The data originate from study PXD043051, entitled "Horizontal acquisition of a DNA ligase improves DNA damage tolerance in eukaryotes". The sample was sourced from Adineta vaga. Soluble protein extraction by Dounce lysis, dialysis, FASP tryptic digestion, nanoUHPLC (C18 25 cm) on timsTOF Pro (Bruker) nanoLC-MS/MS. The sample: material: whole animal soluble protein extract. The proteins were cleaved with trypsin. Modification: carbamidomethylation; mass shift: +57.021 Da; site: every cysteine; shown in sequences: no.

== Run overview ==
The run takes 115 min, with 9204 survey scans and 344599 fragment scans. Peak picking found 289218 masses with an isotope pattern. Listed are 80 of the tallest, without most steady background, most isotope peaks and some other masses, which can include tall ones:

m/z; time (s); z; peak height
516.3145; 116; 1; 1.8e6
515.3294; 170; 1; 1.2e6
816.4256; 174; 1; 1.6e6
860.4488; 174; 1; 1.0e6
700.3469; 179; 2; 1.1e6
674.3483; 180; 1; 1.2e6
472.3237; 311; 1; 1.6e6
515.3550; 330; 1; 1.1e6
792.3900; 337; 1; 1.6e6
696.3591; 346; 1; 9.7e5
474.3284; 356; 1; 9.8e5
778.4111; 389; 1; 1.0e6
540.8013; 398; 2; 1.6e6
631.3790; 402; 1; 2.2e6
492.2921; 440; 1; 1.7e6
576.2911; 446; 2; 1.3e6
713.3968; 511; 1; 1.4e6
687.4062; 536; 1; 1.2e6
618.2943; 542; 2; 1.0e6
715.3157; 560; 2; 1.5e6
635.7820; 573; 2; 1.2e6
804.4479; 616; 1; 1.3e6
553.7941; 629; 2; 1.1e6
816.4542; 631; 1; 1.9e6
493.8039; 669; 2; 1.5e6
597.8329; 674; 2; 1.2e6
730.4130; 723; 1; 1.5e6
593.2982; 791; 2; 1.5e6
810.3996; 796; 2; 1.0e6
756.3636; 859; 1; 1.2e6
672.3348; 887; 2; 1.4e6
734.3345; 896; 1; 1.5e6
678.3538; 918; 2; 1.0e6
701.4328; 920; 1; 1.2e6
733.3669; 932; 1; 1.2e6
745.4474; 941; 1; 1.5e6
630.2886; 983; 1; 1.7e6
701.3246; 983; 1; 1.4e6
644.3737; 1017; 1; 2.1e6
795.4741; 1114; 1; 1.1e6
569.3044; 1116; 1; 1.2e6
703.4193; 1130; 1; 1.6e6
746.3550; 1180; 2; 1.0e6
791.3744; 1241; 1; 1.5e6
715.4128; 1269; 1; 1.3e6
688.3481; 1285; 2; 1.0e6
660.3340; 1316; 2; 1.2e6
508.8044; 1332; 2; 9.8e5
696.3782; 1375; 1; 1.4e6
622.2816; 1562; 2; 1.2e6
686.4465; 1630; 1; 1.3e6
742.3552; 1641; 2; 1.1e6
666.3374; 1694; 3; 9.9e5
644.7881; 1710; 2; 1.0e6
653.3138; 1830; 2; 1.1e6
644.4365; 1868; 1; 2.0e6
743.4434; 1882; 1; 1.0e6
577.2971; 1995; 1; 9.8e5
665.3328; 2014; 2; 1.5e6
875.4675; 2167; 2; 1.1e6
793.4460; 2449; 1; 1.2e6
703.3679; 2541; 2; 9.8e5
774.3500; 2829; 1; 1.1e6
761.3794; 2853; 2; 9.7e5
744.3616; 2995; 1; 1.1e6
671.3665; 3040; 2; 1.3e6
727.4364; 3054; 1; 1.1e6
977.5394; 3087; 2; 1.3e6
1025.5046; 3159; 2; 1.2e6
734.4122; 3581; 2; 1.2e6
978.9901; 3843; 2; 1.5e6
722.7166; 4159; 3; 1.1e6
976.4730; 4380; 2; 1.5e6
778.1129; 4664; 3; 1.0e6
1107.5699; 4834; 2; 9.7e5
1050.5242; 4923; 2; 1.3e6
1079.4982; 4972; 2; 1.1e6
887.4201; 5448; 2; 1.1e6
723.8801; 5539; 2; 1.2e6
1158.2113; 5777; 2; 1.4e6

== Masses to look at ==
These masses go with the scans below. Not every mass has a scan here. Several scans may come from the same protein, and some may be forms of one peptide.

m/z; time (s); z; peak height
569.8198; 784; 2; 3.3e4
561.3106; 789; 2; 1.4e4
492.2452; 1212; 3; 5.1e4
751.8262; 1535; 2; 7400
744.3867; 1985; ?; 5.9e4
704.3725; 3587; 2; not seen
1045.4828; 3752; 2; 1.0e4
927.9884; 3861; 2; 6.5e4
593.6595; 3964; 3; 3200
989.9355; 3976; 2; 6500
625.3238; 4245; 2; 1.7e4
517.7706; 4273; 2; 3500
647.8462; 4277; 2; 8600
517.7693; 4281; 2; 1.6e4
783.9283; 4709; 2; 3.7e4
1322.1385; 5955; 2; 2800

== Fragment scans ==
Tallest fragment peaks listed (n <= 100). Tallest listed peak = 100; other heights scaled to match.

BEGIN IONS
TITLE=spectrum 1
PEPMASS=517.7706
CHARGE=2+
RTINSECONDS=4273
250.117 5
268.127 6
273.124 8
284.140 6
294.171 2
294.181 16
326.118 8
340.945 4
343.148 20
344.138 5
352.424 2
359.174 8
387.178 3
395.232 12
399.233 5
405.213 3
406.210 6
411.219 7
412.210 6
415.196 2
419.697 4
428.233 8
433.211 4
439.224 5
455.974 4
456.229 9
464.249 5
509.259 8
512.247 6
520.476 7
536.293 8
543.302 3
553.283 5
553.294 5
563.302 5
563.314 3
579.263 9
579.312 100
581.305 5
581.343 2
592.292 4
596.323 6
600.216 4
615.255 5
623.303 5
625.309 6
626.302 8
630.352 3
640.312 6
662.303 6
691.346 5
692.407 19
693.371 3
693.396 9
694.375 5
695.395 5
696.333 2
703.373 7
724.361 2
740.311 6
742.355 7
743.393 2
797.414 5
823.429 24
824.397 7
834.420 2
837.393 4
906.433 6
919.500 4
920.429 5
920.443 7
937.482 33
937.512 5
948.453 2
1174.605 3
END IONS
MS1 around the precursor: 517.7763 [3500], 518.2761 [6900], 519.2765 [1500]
Ranking:
  PNMLPSTFK (0.99)
Assignments: y2 = 294.18; b3-NH3 = 326.12; b3 = 343.15; internal NML = 359.17; y3 = 395.23; a4 = 428.23; internal PSTF = 433.21; b4 = 456.23; y4-H2O = 464.25; precursor-NH3^2+ = 509.26; b5 = 553.28; y5 = 579.31; b6 = 640.31; y6 = 692.41; y7 = 823.43; y8-NH3 = 920.44; y8 = 937.48

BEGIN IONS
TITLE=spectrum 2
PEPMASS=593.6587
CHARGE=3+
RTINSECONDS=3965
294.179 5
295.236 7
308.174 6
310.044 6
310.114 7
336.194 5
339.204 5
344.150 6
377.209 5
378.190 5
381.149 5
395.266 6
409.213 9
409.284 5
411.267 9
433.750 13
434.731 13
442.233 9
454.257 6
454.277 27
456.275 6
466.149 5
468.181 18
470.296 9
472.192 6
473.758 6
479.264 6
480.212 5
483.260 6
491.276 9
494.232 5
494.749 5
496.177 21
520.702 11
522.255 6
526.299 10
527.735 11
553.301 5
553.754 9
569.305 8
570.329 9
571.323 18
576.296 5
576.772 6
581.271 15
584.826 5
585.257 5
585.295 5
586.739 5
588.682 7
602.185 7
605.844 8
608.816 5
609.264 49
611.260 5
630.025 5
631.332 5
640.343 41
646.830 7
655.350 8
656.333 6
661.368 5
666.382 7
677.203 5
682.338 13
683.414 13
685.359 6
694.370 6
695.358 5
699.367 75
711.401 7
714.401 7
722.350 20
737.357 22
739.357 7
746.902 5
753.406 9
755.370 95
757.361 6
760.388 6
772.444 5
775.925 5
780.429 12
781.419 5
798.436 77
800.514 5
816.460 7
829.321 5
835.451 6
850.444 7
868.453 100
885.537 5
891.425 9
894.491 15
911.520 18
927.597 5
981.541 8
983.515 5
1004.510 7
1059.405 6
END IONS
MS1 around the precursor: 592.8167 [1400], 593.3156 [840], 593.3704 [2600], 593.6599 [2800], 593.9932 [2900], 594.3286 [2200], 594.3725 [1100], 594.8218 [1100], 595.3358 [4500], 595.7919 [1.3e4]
Ranking:
  DLKLDNVLLDADGHIK (0.99)
Assignments: internal GHI = 308.17; internal DGH = 310.11; b3-H2O = 339.20; y7^2+ = 378.19; internal ADGH = 381.15; y8^2+ = 434.73; internal LDNV = 442.23; y4 = 454.28; b4 = 470.30; y9^2+ = 491.28; y5 = 569.31; b10^2+ = 570.33; b11^2+ = 605.84; y6 = 640.34; y12-NH3^2+ = 646.83; y12^2+ = 655.35; b6-NH3 = 682.34; b6 = 699.37; y7-H2O = 737.36; y7 = 755.37; b14^2+ = 760.39; y14^2+ = 775.93; b7-H2O = 780.43; b7-NH3 = 781.42; b7 = 798.44; y8-H2O = 850.44; y8 = 868.45; b8-NH3 = 894.49; b8 = 911.52; y9 = 981.54

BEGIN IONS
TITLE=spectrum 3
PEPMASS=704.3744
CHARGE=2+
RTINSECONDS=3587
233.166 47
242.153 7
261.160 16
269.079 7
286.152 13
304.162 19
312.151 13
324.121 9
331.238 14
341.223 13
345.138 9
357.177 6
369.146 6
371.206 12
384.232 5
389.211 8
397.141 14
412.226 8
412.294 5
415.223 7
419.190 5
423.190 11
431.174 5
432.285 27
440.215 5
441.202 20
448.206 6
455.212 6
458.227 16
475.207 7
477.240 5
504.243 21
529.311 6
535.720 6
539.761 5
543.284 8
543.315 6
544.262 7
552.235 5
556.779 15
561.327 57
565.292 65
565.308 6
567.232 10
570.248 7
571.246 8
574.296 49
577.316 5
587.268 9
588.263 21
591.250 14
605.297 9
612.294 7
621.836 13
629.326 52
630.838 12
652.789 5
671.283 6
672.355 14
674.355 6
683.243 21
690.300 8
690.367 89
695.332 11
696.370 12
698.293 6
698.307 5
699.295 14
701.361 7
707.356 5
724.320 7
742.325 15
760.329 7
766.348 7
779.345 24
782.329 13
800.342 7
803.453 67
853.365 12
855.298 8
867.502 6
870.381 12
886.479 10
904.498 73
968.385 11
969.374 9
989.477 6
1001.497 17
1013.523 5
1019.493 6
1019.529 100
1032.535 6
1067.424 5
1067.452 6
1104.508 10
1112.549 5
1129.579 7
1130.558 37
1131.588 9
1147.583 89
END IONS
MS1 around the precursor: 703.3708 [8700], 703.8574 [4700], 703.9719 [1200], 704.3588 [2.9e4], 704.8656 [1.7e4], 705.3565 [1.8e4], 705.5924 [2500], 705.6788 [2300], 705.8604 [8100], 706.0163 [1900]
Ranking:
  FLQDTLEETALK (0.99)
Assignments: a2 = 233.17; internal LQ = 242.15; b2 = 261.16; y3 = 331.24; internal LQD = 357.18; b3-H2O = 371.21; y4 = 432.29; internal LQDT = 458.23; b4 = 504.24; y5-H2O = 543.32; y5 = 561.33; y10-H2O^2+ = 565.29; y10^2+ = 574.30; b5-NH3 = 588.26; b5 = 605.30; y11-H2O^2+ = 621.84; y11^2+ = 630.84; y6-H2O = 672.36; y6 = 690.37; b6-NH3 = 701.36; y7 = 803.45; y8-H2O = 886.48; y8 = 904.50; y9 = 1019.53; y10-H2O = 1129.58; y10 = 1147.58

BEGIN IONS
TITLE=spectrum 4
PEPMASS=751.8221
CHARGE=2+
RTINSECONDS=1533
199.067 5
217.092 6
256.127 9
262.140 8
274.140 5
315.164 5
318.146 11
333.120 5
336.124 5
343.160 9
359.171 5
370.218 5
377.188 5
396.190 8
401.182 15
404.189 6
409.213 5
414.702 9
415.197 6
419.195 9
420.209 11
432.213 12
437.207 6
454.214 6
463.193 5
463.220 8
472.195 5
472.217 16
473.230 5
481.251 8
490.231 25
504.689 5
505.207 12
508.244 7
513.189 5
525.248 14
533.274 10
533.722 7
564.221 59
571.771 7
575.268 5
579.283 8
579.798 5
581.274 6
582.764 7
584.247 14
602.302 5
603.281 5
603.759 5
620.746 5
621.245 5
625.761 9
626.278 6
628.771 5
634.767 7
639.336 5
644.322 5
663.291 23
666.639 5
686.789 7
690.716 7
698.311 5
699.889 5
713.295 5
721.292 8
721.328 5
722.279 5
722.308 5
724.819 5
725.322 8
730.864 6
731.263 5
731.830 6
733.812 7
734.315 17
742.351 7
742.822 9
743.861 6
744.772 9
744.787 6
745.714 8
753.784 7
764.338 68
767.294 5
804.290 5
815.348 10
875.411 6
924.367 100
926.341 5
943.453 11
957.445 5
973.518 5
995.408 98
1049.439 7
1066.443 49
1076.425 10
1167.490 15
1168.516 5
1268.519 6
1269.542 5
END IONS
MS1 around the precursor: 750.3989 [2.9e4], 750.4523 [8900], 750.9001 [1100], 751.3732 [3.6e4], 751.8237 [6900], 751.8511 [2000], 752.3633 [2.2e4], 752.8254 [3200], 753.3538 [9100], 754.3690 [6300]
Ranking:
  FSTTAACTVCNDR (0.99)
Assignments: internal TTA-H2O = 256.13; internal TTA = 274.14; b3-H2O = 318.15; y3 = 404.19; b4-H2O = 419.20; b4 = 437.21; b5-H2O = 490.23; b5 = 508.24; y9^2+ = 533.72; y4 = 564.22; b6 = 579.28; y10^2+ = 584.25; y11-H2O^2+ = 625.76; y11^2+ = 634.77; y5 = 663.29; b7-H2O = 721.29; precursor-H2O^2+ = 742.82; y6 = 764.34; y7 = 924.37; y8 = 995.41; y9 = 1066.44; y10 = 1167.49; y11 = 1268.52

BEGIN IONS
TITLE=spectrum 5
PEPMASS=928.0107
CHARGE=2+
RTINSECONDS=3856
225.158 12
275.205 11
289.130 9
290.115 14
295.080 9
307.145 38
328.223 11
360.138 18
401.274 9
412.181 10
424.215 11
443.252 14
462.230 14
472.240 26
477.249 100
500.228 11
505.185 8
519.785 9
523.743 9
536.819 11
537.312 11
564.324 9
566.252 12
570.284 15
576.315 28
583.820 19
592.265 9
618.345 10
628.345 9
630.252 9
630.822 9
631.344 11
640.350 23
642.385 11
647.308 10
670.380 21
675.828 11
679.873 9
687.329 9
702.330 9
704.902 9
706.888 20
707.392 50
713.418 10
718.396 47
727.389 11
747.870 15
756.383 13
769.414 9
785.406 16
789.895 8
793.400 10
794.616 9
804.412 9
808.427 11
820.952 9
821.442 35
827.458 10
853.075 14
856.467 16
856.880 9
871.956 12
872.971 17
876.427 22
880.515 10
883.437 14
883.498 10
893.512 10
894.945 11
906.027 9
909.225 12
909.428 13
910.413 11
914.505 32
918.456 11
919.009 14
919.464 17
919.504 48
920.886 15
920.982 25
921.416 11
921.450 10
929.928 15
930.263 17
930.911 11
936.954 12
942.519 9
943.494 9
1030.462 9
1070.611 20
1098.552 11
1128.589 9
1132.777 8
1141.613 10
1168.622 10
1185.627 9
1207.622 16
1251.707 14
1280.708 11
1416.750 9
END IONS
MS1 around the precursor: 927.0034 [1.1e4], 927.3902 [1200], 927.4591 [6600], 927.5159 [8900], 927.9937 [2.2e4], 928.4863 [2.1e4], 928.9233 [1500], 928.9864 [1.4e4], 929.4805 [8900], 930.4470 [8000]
Ranking:
  LTLDNLDRPQLVGLCK (0.99)
Assignments: y2-NH3 = 290.12; y2 = 307.15; b3 = 328.22; b4 = 443.25; y4 = 477.25; b9^2+ = 519.79; y5 = 576.32; b10^2+ = 583.82; b11-H2O^2+ = 631.34; b11^2+ = 640.35; a6 = 642.39; b6 = 670.38; y12^2+ = 706.89; b13^2+ = 718.40; b7 = 785.41; y14^2+ = 820.95; y8 = 914.51; precursor-H2O^2+ = 919.01; precursor-NH3^2+ = 919.50; y9 = 1070.61; y10-NH3 = 1168.62; y10 = 1185.63; y11-H2O = 1280.71

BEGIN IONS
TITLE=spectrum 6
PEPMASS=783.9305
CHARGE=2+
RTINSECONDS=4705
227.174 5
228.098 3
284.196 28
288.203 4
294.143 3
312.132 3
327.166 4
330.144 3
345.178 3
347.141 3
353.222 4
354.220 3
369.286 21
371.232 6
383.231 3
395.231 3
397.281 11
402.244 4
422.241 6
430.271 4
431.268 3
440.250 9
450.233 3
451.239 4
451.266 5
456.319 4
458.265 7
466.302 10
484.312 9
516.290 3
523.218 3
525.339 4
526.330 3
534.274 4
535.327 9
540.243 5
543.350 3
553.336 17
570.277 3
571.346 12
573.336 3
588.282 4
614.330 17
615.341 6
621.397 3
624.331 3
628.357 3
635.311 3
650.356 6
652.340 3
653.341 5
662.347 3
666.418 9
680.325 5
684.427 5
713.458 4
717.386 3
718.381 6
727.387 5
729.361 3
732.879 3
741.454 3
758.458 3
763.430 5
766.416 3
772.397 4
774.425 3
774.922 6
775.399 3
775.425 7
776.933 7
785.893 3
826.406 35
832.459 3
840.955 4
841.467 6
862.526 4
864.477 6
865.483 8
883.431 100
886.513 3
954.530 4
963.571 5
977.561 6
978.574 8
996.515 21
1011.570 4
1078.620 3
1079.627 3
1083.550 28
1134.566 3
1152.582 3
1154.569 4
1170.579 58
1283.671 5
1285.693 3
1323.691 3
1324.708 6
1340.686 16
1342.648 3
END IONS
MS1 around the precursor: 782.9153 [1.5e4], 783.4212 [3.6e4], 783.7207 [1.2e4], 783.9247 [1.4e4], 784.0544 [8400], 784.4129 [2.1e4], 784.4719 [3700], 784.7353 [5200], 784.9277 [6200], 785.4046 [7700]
Ranking:
  LIGISSIGPDYYLR (0.99)
Assignments: b2 = 227.17; b3 = 284.20; y2 = 288.20; internal GISS = 345.18; a4 = 369.29; internal IGIS = 371.23; b4 = 397.28; y3 = 451.27; a5 = 456.32; b5-H2O = 466.30; b5 = 484.31; a6 = 543.35; b6-H2O = 553.34; b6 = 571.35; y4 = 614.33; b7-H2O = 666.42; b7 = 684.43; a8 = 713.46; y13-H2O^2+ = 718.38; y13^2+ = 727.39; y5 = 729.36; b8 = 741.45; precursor-H2O^2+ = 774.92; precursor-NH3^2+ = 775.43; y6 = 826.41; y7 = 883.43; y8 = 996.52; y9 = 1083.55; y10 = 1170.58; y11 = 1283.67; y12 = 1340.69

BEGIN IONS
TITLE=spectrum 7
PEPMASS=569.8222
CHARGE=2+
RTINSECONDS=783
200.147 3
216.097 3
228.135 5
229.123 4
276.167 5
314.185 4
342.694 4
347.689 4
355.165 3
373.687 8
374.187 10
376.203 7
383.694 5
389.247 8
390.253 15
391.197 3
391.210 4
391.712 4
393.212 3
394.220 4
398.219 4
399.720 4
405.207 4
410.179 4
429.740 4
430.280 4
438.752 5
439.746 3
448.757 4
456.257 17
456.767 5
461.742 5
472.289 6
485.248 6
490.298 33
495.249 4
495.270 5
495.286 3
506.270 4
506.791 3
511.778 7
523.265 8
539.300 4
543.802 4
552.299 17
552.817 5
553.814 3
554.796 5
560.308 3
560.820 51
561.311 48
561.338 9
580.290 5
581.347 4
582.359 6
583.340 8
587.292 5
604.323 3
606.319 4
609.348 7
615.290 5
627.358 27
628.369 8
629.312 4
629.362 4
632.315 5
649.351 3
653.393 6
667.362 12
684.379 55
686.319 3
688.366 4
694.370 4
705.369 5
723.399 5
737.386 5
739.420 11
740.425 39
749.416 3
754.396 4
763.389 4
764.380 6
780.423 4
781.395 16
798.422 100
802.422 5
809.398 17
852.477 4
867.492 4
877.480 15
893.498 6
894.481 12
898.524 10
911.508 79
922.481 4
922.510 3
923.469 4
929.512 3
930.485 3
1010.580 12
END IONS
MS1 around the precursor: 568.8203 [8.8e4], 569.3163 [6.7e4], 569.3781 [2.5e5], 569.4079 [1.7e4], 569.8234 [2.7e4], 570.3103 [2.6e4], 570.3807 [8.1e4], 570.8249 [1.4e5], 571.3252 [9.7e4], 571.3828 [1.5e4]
Ranking:
  QVLNGHTLTR (0.99)
Assignments: b2 = 228.14; y2 = 276.17; y5^2+ = 314.19; y6^2+ = 342.69; y3 = 389.25; y7-NH3^2+ = 391.20; y7^2+ = 399.72; internal NGHT = 410.18; y8^2+ = 456.26; y4-H2O = 472.29; y4 = 490.30; precursor-H2O^2+ = 560.82; precursor-NH3^2+ = 561.31; y5-H2O = 609.35; y5 = 627.36; b6-NH3 = 632.32; b6 = 649.35; y6 = 684.38; y7-NH3 = 781.40; y7 = 798.42; y8-H2O = 893.50; y8-NH3 = 894.48; y8 = 911.51; y9 = 1010.58

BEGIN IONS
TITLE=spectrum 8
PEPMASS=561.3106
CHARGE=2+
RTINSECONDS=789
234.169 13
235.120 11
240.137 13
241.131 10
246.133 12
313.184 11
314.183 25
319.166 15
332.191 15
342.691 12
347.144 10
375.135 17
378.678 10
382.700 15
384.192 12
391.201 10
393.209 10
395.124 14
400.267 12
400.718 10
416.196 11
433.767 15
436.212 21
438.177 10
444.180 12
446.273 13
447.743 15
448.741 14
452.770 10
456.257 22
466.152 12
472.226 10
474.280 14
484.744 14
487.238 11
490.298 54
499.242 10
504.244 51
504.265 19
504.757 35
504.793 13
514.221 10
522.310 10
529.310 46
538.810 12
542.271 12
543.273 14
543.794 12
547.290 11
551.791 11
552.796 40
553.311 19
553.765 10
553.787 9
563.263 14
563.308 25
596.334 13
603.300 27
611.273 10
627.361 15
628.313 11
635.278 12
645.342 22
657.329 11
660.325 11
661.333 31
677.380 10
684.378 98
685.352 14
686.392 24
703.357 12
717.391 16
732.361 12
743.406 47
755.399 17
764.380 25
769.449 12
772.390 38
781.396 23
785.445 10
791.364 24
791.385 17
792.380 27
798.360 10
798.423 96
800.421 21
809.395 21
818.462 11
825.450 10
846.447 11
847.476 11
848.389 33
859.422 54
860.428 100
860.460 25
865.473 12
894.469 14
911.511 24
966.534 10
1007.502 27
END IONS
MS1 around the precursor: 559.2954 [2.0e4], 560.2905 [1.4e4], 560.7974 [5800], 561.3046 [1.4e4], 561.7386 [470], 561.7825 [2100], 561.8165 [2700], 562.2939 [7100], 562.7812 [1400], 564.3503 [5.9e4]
Compared with scan 7, the neutral mass is about 17.02 Da lighter. Shared peaks include that scan's y4, y5, y5^2+, y6, y6^2+, y7, y8 and y8^2+.
Ranking:
  [-17.0265]-QVLNGHTLTR (0.98)
Assignments: y5^2+ = 314.18; y6^2+ = 342.69; y7-NH3^2+ = 391.20; y8-NH3^2+ = 447.74; y8^2+ = 456.26; y4 = 490.30; precursor-NH3^2+ = 552.80; y5 = 627.36; y6 = 684.38; y7-NH3 = 781.40; y7 = 798.42; b8 = 846.45; y8 = 911.51

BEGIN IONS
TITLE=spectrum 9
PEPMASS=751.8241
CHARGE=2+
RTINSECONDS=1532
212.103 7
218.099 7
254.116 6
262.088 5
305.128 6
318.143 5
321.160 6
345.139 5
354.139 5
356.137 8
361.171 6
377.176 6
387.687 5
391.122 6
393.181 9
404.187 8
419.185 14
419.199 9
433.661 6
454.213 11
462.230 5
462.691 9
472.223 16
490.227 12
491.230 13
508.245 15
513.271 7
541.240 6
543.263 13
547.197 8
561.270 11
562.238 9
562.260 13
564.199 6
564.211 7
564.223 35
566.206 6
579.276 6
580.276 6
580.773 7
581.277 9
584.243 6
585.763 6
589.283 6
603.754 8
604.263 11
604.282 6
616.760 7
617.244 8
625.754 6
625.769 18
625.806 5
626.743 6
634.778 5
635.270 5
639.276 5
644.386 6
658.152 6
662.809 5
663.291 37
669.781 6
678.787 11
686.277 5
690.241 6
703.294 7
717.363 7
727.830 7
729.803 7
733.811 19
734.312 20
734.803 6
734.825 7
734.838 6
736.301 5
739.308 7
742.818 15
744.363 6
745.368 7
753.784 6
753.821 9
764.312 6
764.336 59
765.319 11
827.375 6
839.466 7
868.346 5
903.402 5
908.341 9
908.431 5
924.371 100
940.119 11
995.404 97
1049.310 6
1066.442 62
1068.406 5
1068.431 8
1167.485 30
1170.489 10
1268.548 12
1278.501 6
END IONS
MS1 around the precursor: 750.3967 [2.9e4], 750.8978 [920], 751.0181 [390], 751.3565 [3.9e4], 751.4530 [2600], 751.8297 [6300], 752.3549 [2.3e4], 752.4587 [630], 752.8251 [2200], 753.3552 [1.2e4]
Same precursor as scan 4 and at about the same time. The peaks in common include scan 4's y5, y6, y7, y8, y9, y10, y10^2+ and y11^2+.
Ranking:
  FSTTAACTVCNDR (0.99)
Assignments: internal CT = 262.09; b3-H2O = 318.14; internal STTA = 361.17; y3 = 404.19; b4-H2O = 419.20; y7^2+ = 462.69; b5-H2O = 490.23; b5 = 508.25; y4-NH3 = 547.20; b6-H2O = 561.27; y4 = 564.22; b6 = 579.28; y10^2+ = 584.24; y11-H2O^2+ = 625.77; y11^2+ = 634.78; y5 = 663.29; y12-NH3^2+ = 669.78; b7 = 739.31; precursor-H2O^2+ = 742.82; y6 = 764.34; y7 = 924.37; y8 = 995.40; y9 = 1066.44; y10 = 1167.49; y11 = 1268.55

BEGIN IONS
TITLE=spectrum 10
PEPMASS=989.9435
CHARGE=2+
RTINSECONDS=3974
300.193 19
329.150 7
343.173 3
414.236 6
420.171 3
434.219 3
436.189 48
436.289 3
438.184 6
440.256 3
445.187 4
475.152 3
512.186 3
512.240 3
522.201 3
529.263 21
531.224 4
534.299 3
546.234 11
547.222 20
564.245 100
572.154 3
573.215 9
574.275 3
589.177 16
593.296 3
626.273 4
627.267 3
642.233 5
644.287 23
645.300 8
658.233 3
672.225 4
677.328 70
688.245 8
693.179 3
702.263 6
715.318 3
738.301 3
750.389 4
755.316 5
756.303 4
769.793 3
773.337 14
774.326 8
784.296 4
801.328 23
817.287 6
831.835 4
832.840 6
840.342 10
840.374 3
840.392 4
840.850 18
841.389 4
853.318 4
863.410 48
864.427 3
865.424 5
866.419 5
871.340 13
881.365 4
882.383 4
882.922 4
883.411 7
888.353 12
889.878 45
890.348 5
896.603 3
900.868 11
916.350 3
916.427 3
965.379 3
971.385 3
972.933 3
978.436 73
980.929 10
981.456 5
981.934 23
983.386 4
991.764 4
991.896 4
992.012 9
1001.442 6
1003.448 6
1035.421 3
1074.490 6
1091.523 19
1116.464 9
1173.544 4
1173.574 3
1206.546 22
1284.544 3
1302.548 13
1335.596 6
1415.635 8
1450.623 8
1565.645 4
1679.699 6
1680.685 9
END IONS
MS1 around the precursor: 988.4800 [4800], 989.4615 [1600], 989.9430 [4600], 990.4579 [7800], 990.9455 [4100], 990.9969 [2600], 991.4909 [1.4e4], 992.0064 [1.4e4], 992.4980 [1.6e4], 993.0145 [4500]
Ranking:
  SIVNDDEDIDWIQCEK (0.99)
Assignments: b3 = 300.19; b4 = 414.24; y3 = 436.19; b5-NH3 = 512.24; b5 = 529.26; internal IQCE = 531.22; y4-H2O = 546.23; y4-NH3 = 547.22; y4 = 564.25; b6-H2O = 626.27; b6-NH3 = 627.27; b6 = 644.29; y5 = 677.33; b7-H2O = 755.32; b7-NH3 = 756.30; b7 = 773.34; y12-H2O^2+ = 774.33; y13-NH3^2+ = 831.84; y13^2+ = 840.34; y13^2+ M+1 = 840.85; y6 = 863.41; b8-NH3 = 871.34; y14-NH3^2+ = 881.37; b8 = 888.35; y14^2+ = 889.88; y7 = 978.44; precursor-H2O^2+ = 980.93; b9 = 1001.44; y8-NH3 = 1074.49; y8 = 1091.52; b10 = 1116.46; y9 = 1206.55; b11-H2O = 1284.54; b11 = 1302.55; y10 = 1335.60; b12 = 1415.64; y11 = 1450.62; y12 = 1565.65; y13 = 1679.70

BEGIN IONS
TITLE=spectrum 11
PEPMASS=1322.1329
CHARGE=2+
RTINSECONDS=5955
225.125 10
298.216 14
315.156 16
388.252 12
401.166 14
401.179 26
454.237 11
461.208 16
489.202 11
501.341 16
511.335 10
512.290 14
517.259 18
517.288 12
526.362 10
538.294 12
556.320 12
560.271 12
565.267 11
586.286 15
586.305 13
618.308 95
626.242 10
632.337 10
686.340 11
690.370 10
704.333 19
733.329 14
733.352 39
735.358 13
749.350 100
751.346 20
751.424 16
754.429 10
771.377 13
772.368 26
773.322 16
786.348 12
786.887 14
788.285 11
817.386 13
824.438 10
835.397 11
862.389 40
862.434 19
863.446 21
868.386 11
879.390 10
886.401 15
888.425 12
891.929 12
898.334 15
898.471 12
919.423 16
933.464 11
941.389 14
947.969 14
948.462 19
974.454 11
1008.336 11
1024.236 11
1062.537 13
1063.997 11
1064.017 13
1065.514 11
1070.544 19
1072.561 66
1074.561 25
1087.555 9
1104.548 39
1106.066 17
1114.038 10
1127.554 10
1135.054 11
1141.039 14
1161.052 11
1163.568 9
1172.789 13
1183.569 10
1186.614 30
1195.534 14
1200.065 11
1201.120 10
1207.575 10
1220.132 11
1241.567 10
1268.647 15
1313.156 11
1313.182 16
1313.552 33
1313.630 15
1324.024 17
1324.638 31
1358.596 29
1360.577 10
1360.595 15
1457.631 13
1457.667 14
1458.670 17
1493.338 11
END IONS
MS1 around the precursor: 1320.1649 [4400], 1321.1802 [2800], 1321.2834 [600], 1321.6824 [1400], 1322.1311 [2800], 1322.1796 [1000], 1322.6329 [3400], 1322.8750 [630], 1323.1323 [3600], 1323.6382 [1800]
Ranking:
  IQQSEFEGFEYVNPLIMTVEGNV (0.99)
Assignments: b2-NH3 = 225.13; y4-NH3 = 401.17; internal MTVE = 461.21; y5 = 517.26; internal PLIMT = 556.32; b5 = 586.29; y6 = 618.31; b6 = 733.35; y7 = 749.35; b7 = 862.39; y8 = 862.43; b8 = 919.42; y10 = 1072.56; y11 = 1186.61; b10 = 1195.53; y12-NH3 = 1268.65; precursor-H2O^2+ = 1313.16; precursor-NH3^2+ = 1313.63; b11 = 1358.60; b12 = 1457.67; b12 M+1 = 1458.67

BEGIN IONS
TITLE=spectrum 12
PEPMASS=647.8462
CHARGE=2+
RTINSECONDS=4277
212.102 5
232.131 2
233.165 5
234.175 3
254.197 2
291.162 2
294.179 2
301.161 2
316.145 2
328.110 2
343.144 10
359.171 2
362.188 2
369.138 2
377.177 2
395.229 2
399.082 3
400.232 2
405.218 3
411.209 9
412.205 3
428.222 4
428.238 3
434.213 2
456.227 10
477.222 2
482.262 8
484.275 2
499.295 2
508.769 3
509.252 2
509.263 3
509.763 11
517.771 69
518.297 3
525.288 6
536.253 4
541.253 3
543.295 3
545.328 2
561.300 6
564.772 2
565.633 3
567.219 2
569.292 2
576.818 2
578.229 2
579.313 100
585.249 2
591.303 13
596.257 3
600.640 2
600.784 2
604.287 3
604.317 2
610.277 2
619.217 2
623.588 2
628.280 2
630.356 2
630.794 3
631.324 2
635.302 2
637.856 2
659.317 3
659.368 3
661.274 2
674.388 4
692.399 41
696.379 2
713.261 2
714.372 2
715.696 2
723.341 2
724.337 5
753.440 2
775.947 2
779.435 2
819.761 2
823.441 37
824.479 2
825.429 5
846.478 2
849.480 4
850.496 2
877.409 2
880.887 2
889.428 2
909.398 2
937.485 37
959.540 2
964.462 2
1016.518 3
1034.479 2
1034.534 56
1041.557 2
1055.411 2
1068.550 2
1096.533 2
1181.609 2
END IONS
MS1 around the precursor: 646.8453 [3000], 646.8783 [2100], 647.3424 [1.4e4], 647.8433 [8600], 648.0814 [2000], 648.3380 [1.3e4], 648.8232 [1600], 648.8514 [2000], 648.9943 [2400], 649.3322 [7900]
Relative to scan 1, this peptide measures about 260.15 Da heavier. Shared peaks include scan 1's y2, y3, y5, y6, y7 and y8.
Ranking:
  LFPNMLPSTFK (0.99)
Assignments: internal PN = 212.10; a2 = 233.17; y2 = 294.18; internal PNM = 343.14; internal FPN = 359.17; y3 = 395.23; internal PNML = 456.23; y4 = 482.26; y9-H2O^2+ = 508.77; y9-NH3^2+ = 509.25; y9^2+ = 517.77; y5-H2O = 561.30; y5 = 579.31; y10^2+ = 591.30; y6-H2O = 674.39; y6 = 692.40; y7 = 823.44; y8 = 937.49; y9-H2O = 1016.52; y9 = 1034.53; y10 = 1181.61

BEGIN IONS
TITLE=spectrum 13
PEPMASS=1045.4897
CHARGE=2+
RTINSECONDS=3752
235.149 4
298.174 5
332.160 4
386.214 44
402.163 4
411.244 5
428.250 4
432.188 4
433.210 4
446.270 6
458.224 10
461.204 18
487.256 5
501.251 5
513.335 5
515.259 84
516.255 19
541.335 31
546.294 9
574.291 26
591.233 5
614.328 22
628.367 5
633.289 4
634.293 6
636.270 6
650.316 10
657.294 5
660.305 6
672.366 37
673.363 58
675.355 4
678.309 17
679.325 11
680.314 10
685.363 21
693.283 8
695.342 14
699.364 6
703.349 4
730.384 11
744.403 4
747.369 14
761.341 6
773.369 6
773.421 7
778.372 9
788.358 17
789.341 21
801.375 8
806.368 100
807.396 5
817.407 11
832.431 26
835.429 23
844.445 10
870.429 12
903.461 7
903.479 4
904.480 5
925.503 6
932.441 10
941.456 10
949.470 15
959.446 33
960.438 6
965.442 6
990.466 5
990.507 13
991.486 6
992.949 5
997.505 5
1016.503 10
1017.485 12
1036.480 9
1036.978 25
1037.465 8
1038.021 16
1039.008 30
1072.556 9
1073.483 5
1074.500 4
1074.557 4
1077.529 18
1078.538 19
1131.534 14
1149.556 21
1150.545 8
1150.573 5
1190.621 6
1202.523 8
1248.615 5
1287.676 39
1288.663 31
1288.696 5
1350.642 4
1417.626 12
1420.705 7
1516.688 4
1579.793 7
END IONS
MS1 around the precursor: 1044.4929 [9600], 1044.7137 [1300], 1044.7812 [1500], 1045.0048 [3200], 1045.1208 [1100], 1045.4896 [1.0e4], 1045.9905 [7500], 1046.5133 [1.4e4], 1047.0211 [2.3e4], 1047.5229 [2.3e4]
Ranking:
  SPFEIVGSAENPDLNTEDR (0.95)
Assignments: b3 = 332.16; y3-NH3 = 402.16; a4 = 433.21; internal LNTE = 458.22; b4 = 461.20; internal PFEI = 487.26; a5 = 546.29; b5 = 574.29; b6 = 673.36; b7 = 730.38; y6 = 747.37; y15-H2O^2+ = 806.37; b8 = 817.41; b9-H2O = 870.43; y8 = 959.45; y18-H2O^2+ = 992.95; b10 = 1017.49; precursor-H2O^2+ = 1036.48; precursor-NH3^2+ = 1036.98; y9 = 1073.48; b11 = 1131.53; y10 = 1202.52; y13 = 1417.63; y14 = 1516.69

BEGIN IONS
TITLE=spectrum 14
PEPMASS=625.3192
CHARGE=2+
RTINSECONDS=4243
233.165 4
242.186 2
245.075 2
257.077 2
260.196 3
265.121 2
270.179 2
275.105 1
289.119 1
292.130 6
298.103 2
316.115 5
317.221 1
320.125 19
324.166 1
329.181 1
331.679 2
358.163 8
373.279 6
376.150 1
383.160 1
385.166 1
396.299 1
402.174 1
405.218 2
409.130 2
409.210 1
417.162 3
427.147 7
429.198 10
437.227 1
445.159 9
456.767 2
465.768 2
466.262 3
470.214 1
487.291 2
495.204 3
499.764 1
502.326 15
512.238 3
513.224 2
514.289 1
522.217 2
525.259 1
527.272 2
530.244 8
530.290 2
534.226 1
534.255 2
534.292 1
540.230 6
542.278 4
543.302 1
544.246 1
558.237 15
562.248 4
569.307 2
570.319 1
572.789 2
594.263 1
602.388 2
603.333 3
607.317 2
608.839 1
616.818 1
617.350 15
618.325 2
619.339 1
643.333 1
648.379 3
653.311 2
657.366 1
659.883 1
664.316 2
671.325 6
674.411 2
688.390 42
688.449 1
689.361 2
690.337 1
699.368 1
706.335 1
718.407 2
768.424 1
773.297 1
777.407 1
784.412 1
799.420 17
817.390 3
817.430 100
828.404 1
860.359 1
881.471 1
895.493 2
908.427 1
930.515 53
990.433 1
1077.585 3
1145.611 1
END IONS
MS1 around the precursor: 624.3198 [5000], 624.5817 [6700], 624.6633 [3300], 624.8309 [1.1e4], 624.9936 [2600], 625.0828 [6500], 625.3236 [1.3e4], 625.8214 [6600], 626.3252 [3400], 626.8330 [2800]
Ranking:
  DGFIEADEILK (0.99)
Assignments: y2-H2O = 242.19; internal DE = 245.08; y2 = 260.20; a3 = 292.13; internal EAD-H2O = 298.10; internal EAD = 316.12; b3 = 320.13; internal DEI = 358.16; y3 = 373.28; internal IEAD = 429.20; internal EADE = 445.16; y8^2+ = 465.77; y4 = 502.33; y9-H2O^2+ = 530.29; a5 = 534.26; b5-H2O = 544.25; b5 = 562.25; y5 = 617.35; y6 = 688.39; y7-H2O = 799.42; y7 = 817.43; y8 = 930.52; b9 = 990.43; y9 = 1077.59

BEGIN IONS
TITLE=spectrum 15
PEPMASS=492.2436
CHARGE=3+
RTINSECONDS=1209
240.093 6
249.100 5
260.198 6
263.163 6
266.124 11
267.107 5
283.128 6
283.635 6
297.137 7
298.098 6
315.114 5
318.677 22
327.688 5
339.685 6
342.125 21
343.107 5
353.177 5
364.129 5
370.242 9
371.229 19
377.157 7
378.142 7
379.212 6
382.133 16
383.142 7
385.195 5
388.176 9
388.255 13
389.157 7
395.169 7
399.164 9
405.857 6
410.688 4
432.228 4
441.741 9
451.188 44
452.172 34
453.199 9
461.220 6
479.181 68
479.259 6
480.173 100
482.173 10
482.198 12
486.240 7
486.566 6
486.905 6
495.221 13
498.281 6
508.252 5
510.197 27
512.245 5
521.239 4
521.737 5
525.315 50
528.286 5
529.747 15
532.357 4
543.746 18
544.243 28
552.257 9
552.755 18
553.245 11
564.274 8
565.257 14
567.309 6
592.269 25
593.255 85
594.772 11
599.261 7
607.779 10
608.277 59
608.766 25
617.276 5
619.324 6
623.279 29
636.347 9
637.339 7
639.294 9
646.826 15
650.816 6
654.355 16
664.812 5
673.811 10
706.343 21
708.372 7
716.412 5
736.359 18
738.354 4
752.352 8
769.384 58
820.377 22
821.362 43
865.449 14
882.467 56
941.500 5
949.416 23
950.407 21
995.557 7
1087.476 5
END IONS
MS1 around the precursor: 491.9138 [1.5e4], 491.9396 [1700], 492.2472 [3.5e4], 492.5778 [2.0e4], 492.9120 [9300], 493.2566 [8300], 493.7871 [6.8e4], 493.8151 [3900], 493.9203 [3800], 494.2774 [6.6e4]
Ranking:
  LDNVLLDAEGHIK and a calcium ion in place of two protons (+37.947 Da), position not fixed by the fragments (0.85)
  LDNVLLDEAGHIK + a calcium ion in place of two protons (+37.947 Da) (site open) (0.05)
Assignments for the first candidate: y2 = 260.20; y6-H2O^2+ = 318.68; y6^2+ = 327.69; y7^2+ = 385.20; internal AEGH = 395.17; y8^2+ = 441.74; b4 = 480.17; precursor-H2O^3+ = 486.24; precursor-NH3^3+ = 486.57; y9^2+ = 498.28; b5 = 593.26; b11-H2O^2+ = 599.26; b11^2+ = 608.28; y6-H2O = 636.35; y6-NH3 = 637.34; y6 = 654.36; b12^2+ = 664.81; b6 = 706.34; y7-NH3 = 752.35; y7 = 769.38; b7 = 821.36; y8-NH3 = 865.45; y8 = 882.47; y9 = 995.56

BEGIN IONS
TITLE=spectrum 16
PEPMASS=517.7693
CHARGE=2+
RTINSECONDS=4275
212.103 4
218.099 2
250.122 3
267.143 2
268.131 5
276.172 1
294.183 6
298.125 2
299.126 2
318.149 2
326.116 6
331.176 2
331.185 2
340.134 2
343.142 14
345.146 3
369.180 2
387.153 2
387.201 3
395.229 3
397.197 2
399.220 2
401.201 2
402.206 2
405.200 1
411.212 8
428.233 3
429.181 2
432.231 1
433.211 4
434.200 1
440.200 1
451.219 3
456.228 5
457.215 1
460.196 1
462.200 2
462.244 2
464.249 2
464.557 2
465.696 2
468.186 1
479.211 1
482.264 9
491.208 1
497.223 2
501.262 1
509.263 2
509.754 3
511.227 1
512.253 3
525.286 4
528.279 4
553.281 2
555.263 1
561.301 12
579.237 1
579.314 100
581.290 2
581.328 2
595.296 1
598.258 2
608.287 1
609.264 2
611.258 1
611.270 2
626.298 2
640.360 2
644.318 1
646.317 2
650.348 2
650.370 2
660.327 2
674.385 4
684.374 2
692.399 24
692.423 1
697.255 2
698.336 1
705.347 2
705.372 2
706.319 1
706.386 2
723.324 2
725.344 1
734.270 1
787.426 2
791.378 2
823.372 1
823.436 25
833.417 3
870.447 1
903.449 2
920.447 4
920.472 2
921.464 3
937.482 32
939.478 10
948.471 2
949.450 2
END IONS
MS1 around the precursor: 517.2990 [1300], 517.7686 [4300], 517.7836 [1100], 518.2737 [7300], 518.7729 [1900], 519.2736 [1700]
Same precursor as scan 1 and at about the same time. Shared peaks include scan 1's b4, b5, y2, y3, y5, y6, y7 and y8.
Ranking:
  PNMLPSTFK (0.99)
Assignments: b2 = 212.10; y2-H2O = 276.17; y2 = 294.18; b3-NH3 = 326.12; b3 = 343.14; y3 = 395.23; a4 = 428.23; internal PSTF = 433.21; b4 = 456.23; y4-H2O = 464.25; y4 = 482.26; precursor-NH3^2+ = 509.26; a5 = 525.29; b5 = 553.28; y5-H2O = 561.30; y5 = 579.31; y6-H2O = 674.39; y6 = 692.40; y7 = 823.44; y8 = 937.48

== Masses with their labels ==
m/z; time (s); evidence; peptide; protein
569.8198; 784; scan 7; QVLNGHTLTR; Mitochondrial proton/calcium exchanger protein (A0A813YNX0)
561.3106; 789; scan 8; [-17.0265]-QVLNGHTLTR; Mitochondrial proton/calcium exchanger protein (A0A813YNX0)
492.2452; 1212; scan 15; LDNVLLDAEGHIK plus a calcium ion in place of two protons (+37.947 Da), site not determined; protein kinase C (A0A813XTY1)
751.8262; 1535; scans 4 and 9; FSTTAACTVCNDR; protein kinase C (A0A813XTY1)
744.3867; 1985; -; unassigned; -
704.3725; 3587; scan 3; FLQDTLEETALK; Mitochondrial proton/calcium exchanger protein (A0A813YNX0)
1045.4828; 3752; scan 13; SPFEIVGSAENPDLNTEDR; protein kinase C (A0A813XTY1)
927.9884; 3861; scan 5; LTLDNLDRPQLVGLCK; Mitochondrial proton/calcium exchanger protein (A0A813YNX0)
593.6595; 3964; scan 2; DLKLDNVLLDADGHIK; a variant or close relative of protein kinase C (A0A813XTY1)
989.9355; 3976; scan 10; SIVNDDEDIDWIQCEK; protein kinase C (A0A813XTY1)
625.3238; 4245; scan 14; DGFIEADEILK; a variant or close relative of Mitochondrial proton/calcium exchanger protein (A0A813YNX0)
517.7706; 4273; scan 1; PNMLPSTFK; Mitochondrial proton/calcium exchanger protein (A0A813YNX0)
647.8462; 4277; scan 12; LFPNMLPSTFK; Mitochondrial proton/calcium exchanger protein (A0A813YNX0)
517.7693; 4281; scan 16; PNMLPSTFK; Mitochondrial proton/calcium exchanger protein (A0A813YNX0)
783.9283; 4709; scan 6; LIGISSIGPDYYLR; a variant or close relative of Mitochondrial proton/calcium exchanger protein (A0A813YNX0)
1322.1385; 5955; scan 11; IQQSEFEGFEYVNPLIMTVEGNV; protein kinase C (A0A813XTY1)

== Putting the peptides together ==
- Scans 1, 3, 5, 6, 7, 8, 12, 14 and 16: 7 peptides of Mitochondrial proton/calcium exchanger protein (XAT740_LOCUS7298, A0A813YNX0, Adineta ricciae) or of its close relatives.
- Scans 2, 4, 9, 10, 11, 13 and 15: 6 peptides of protein kinase C (EDS130_LOCUS8388, A0A813XTY1, Adineta ricciae) or of its close relatives.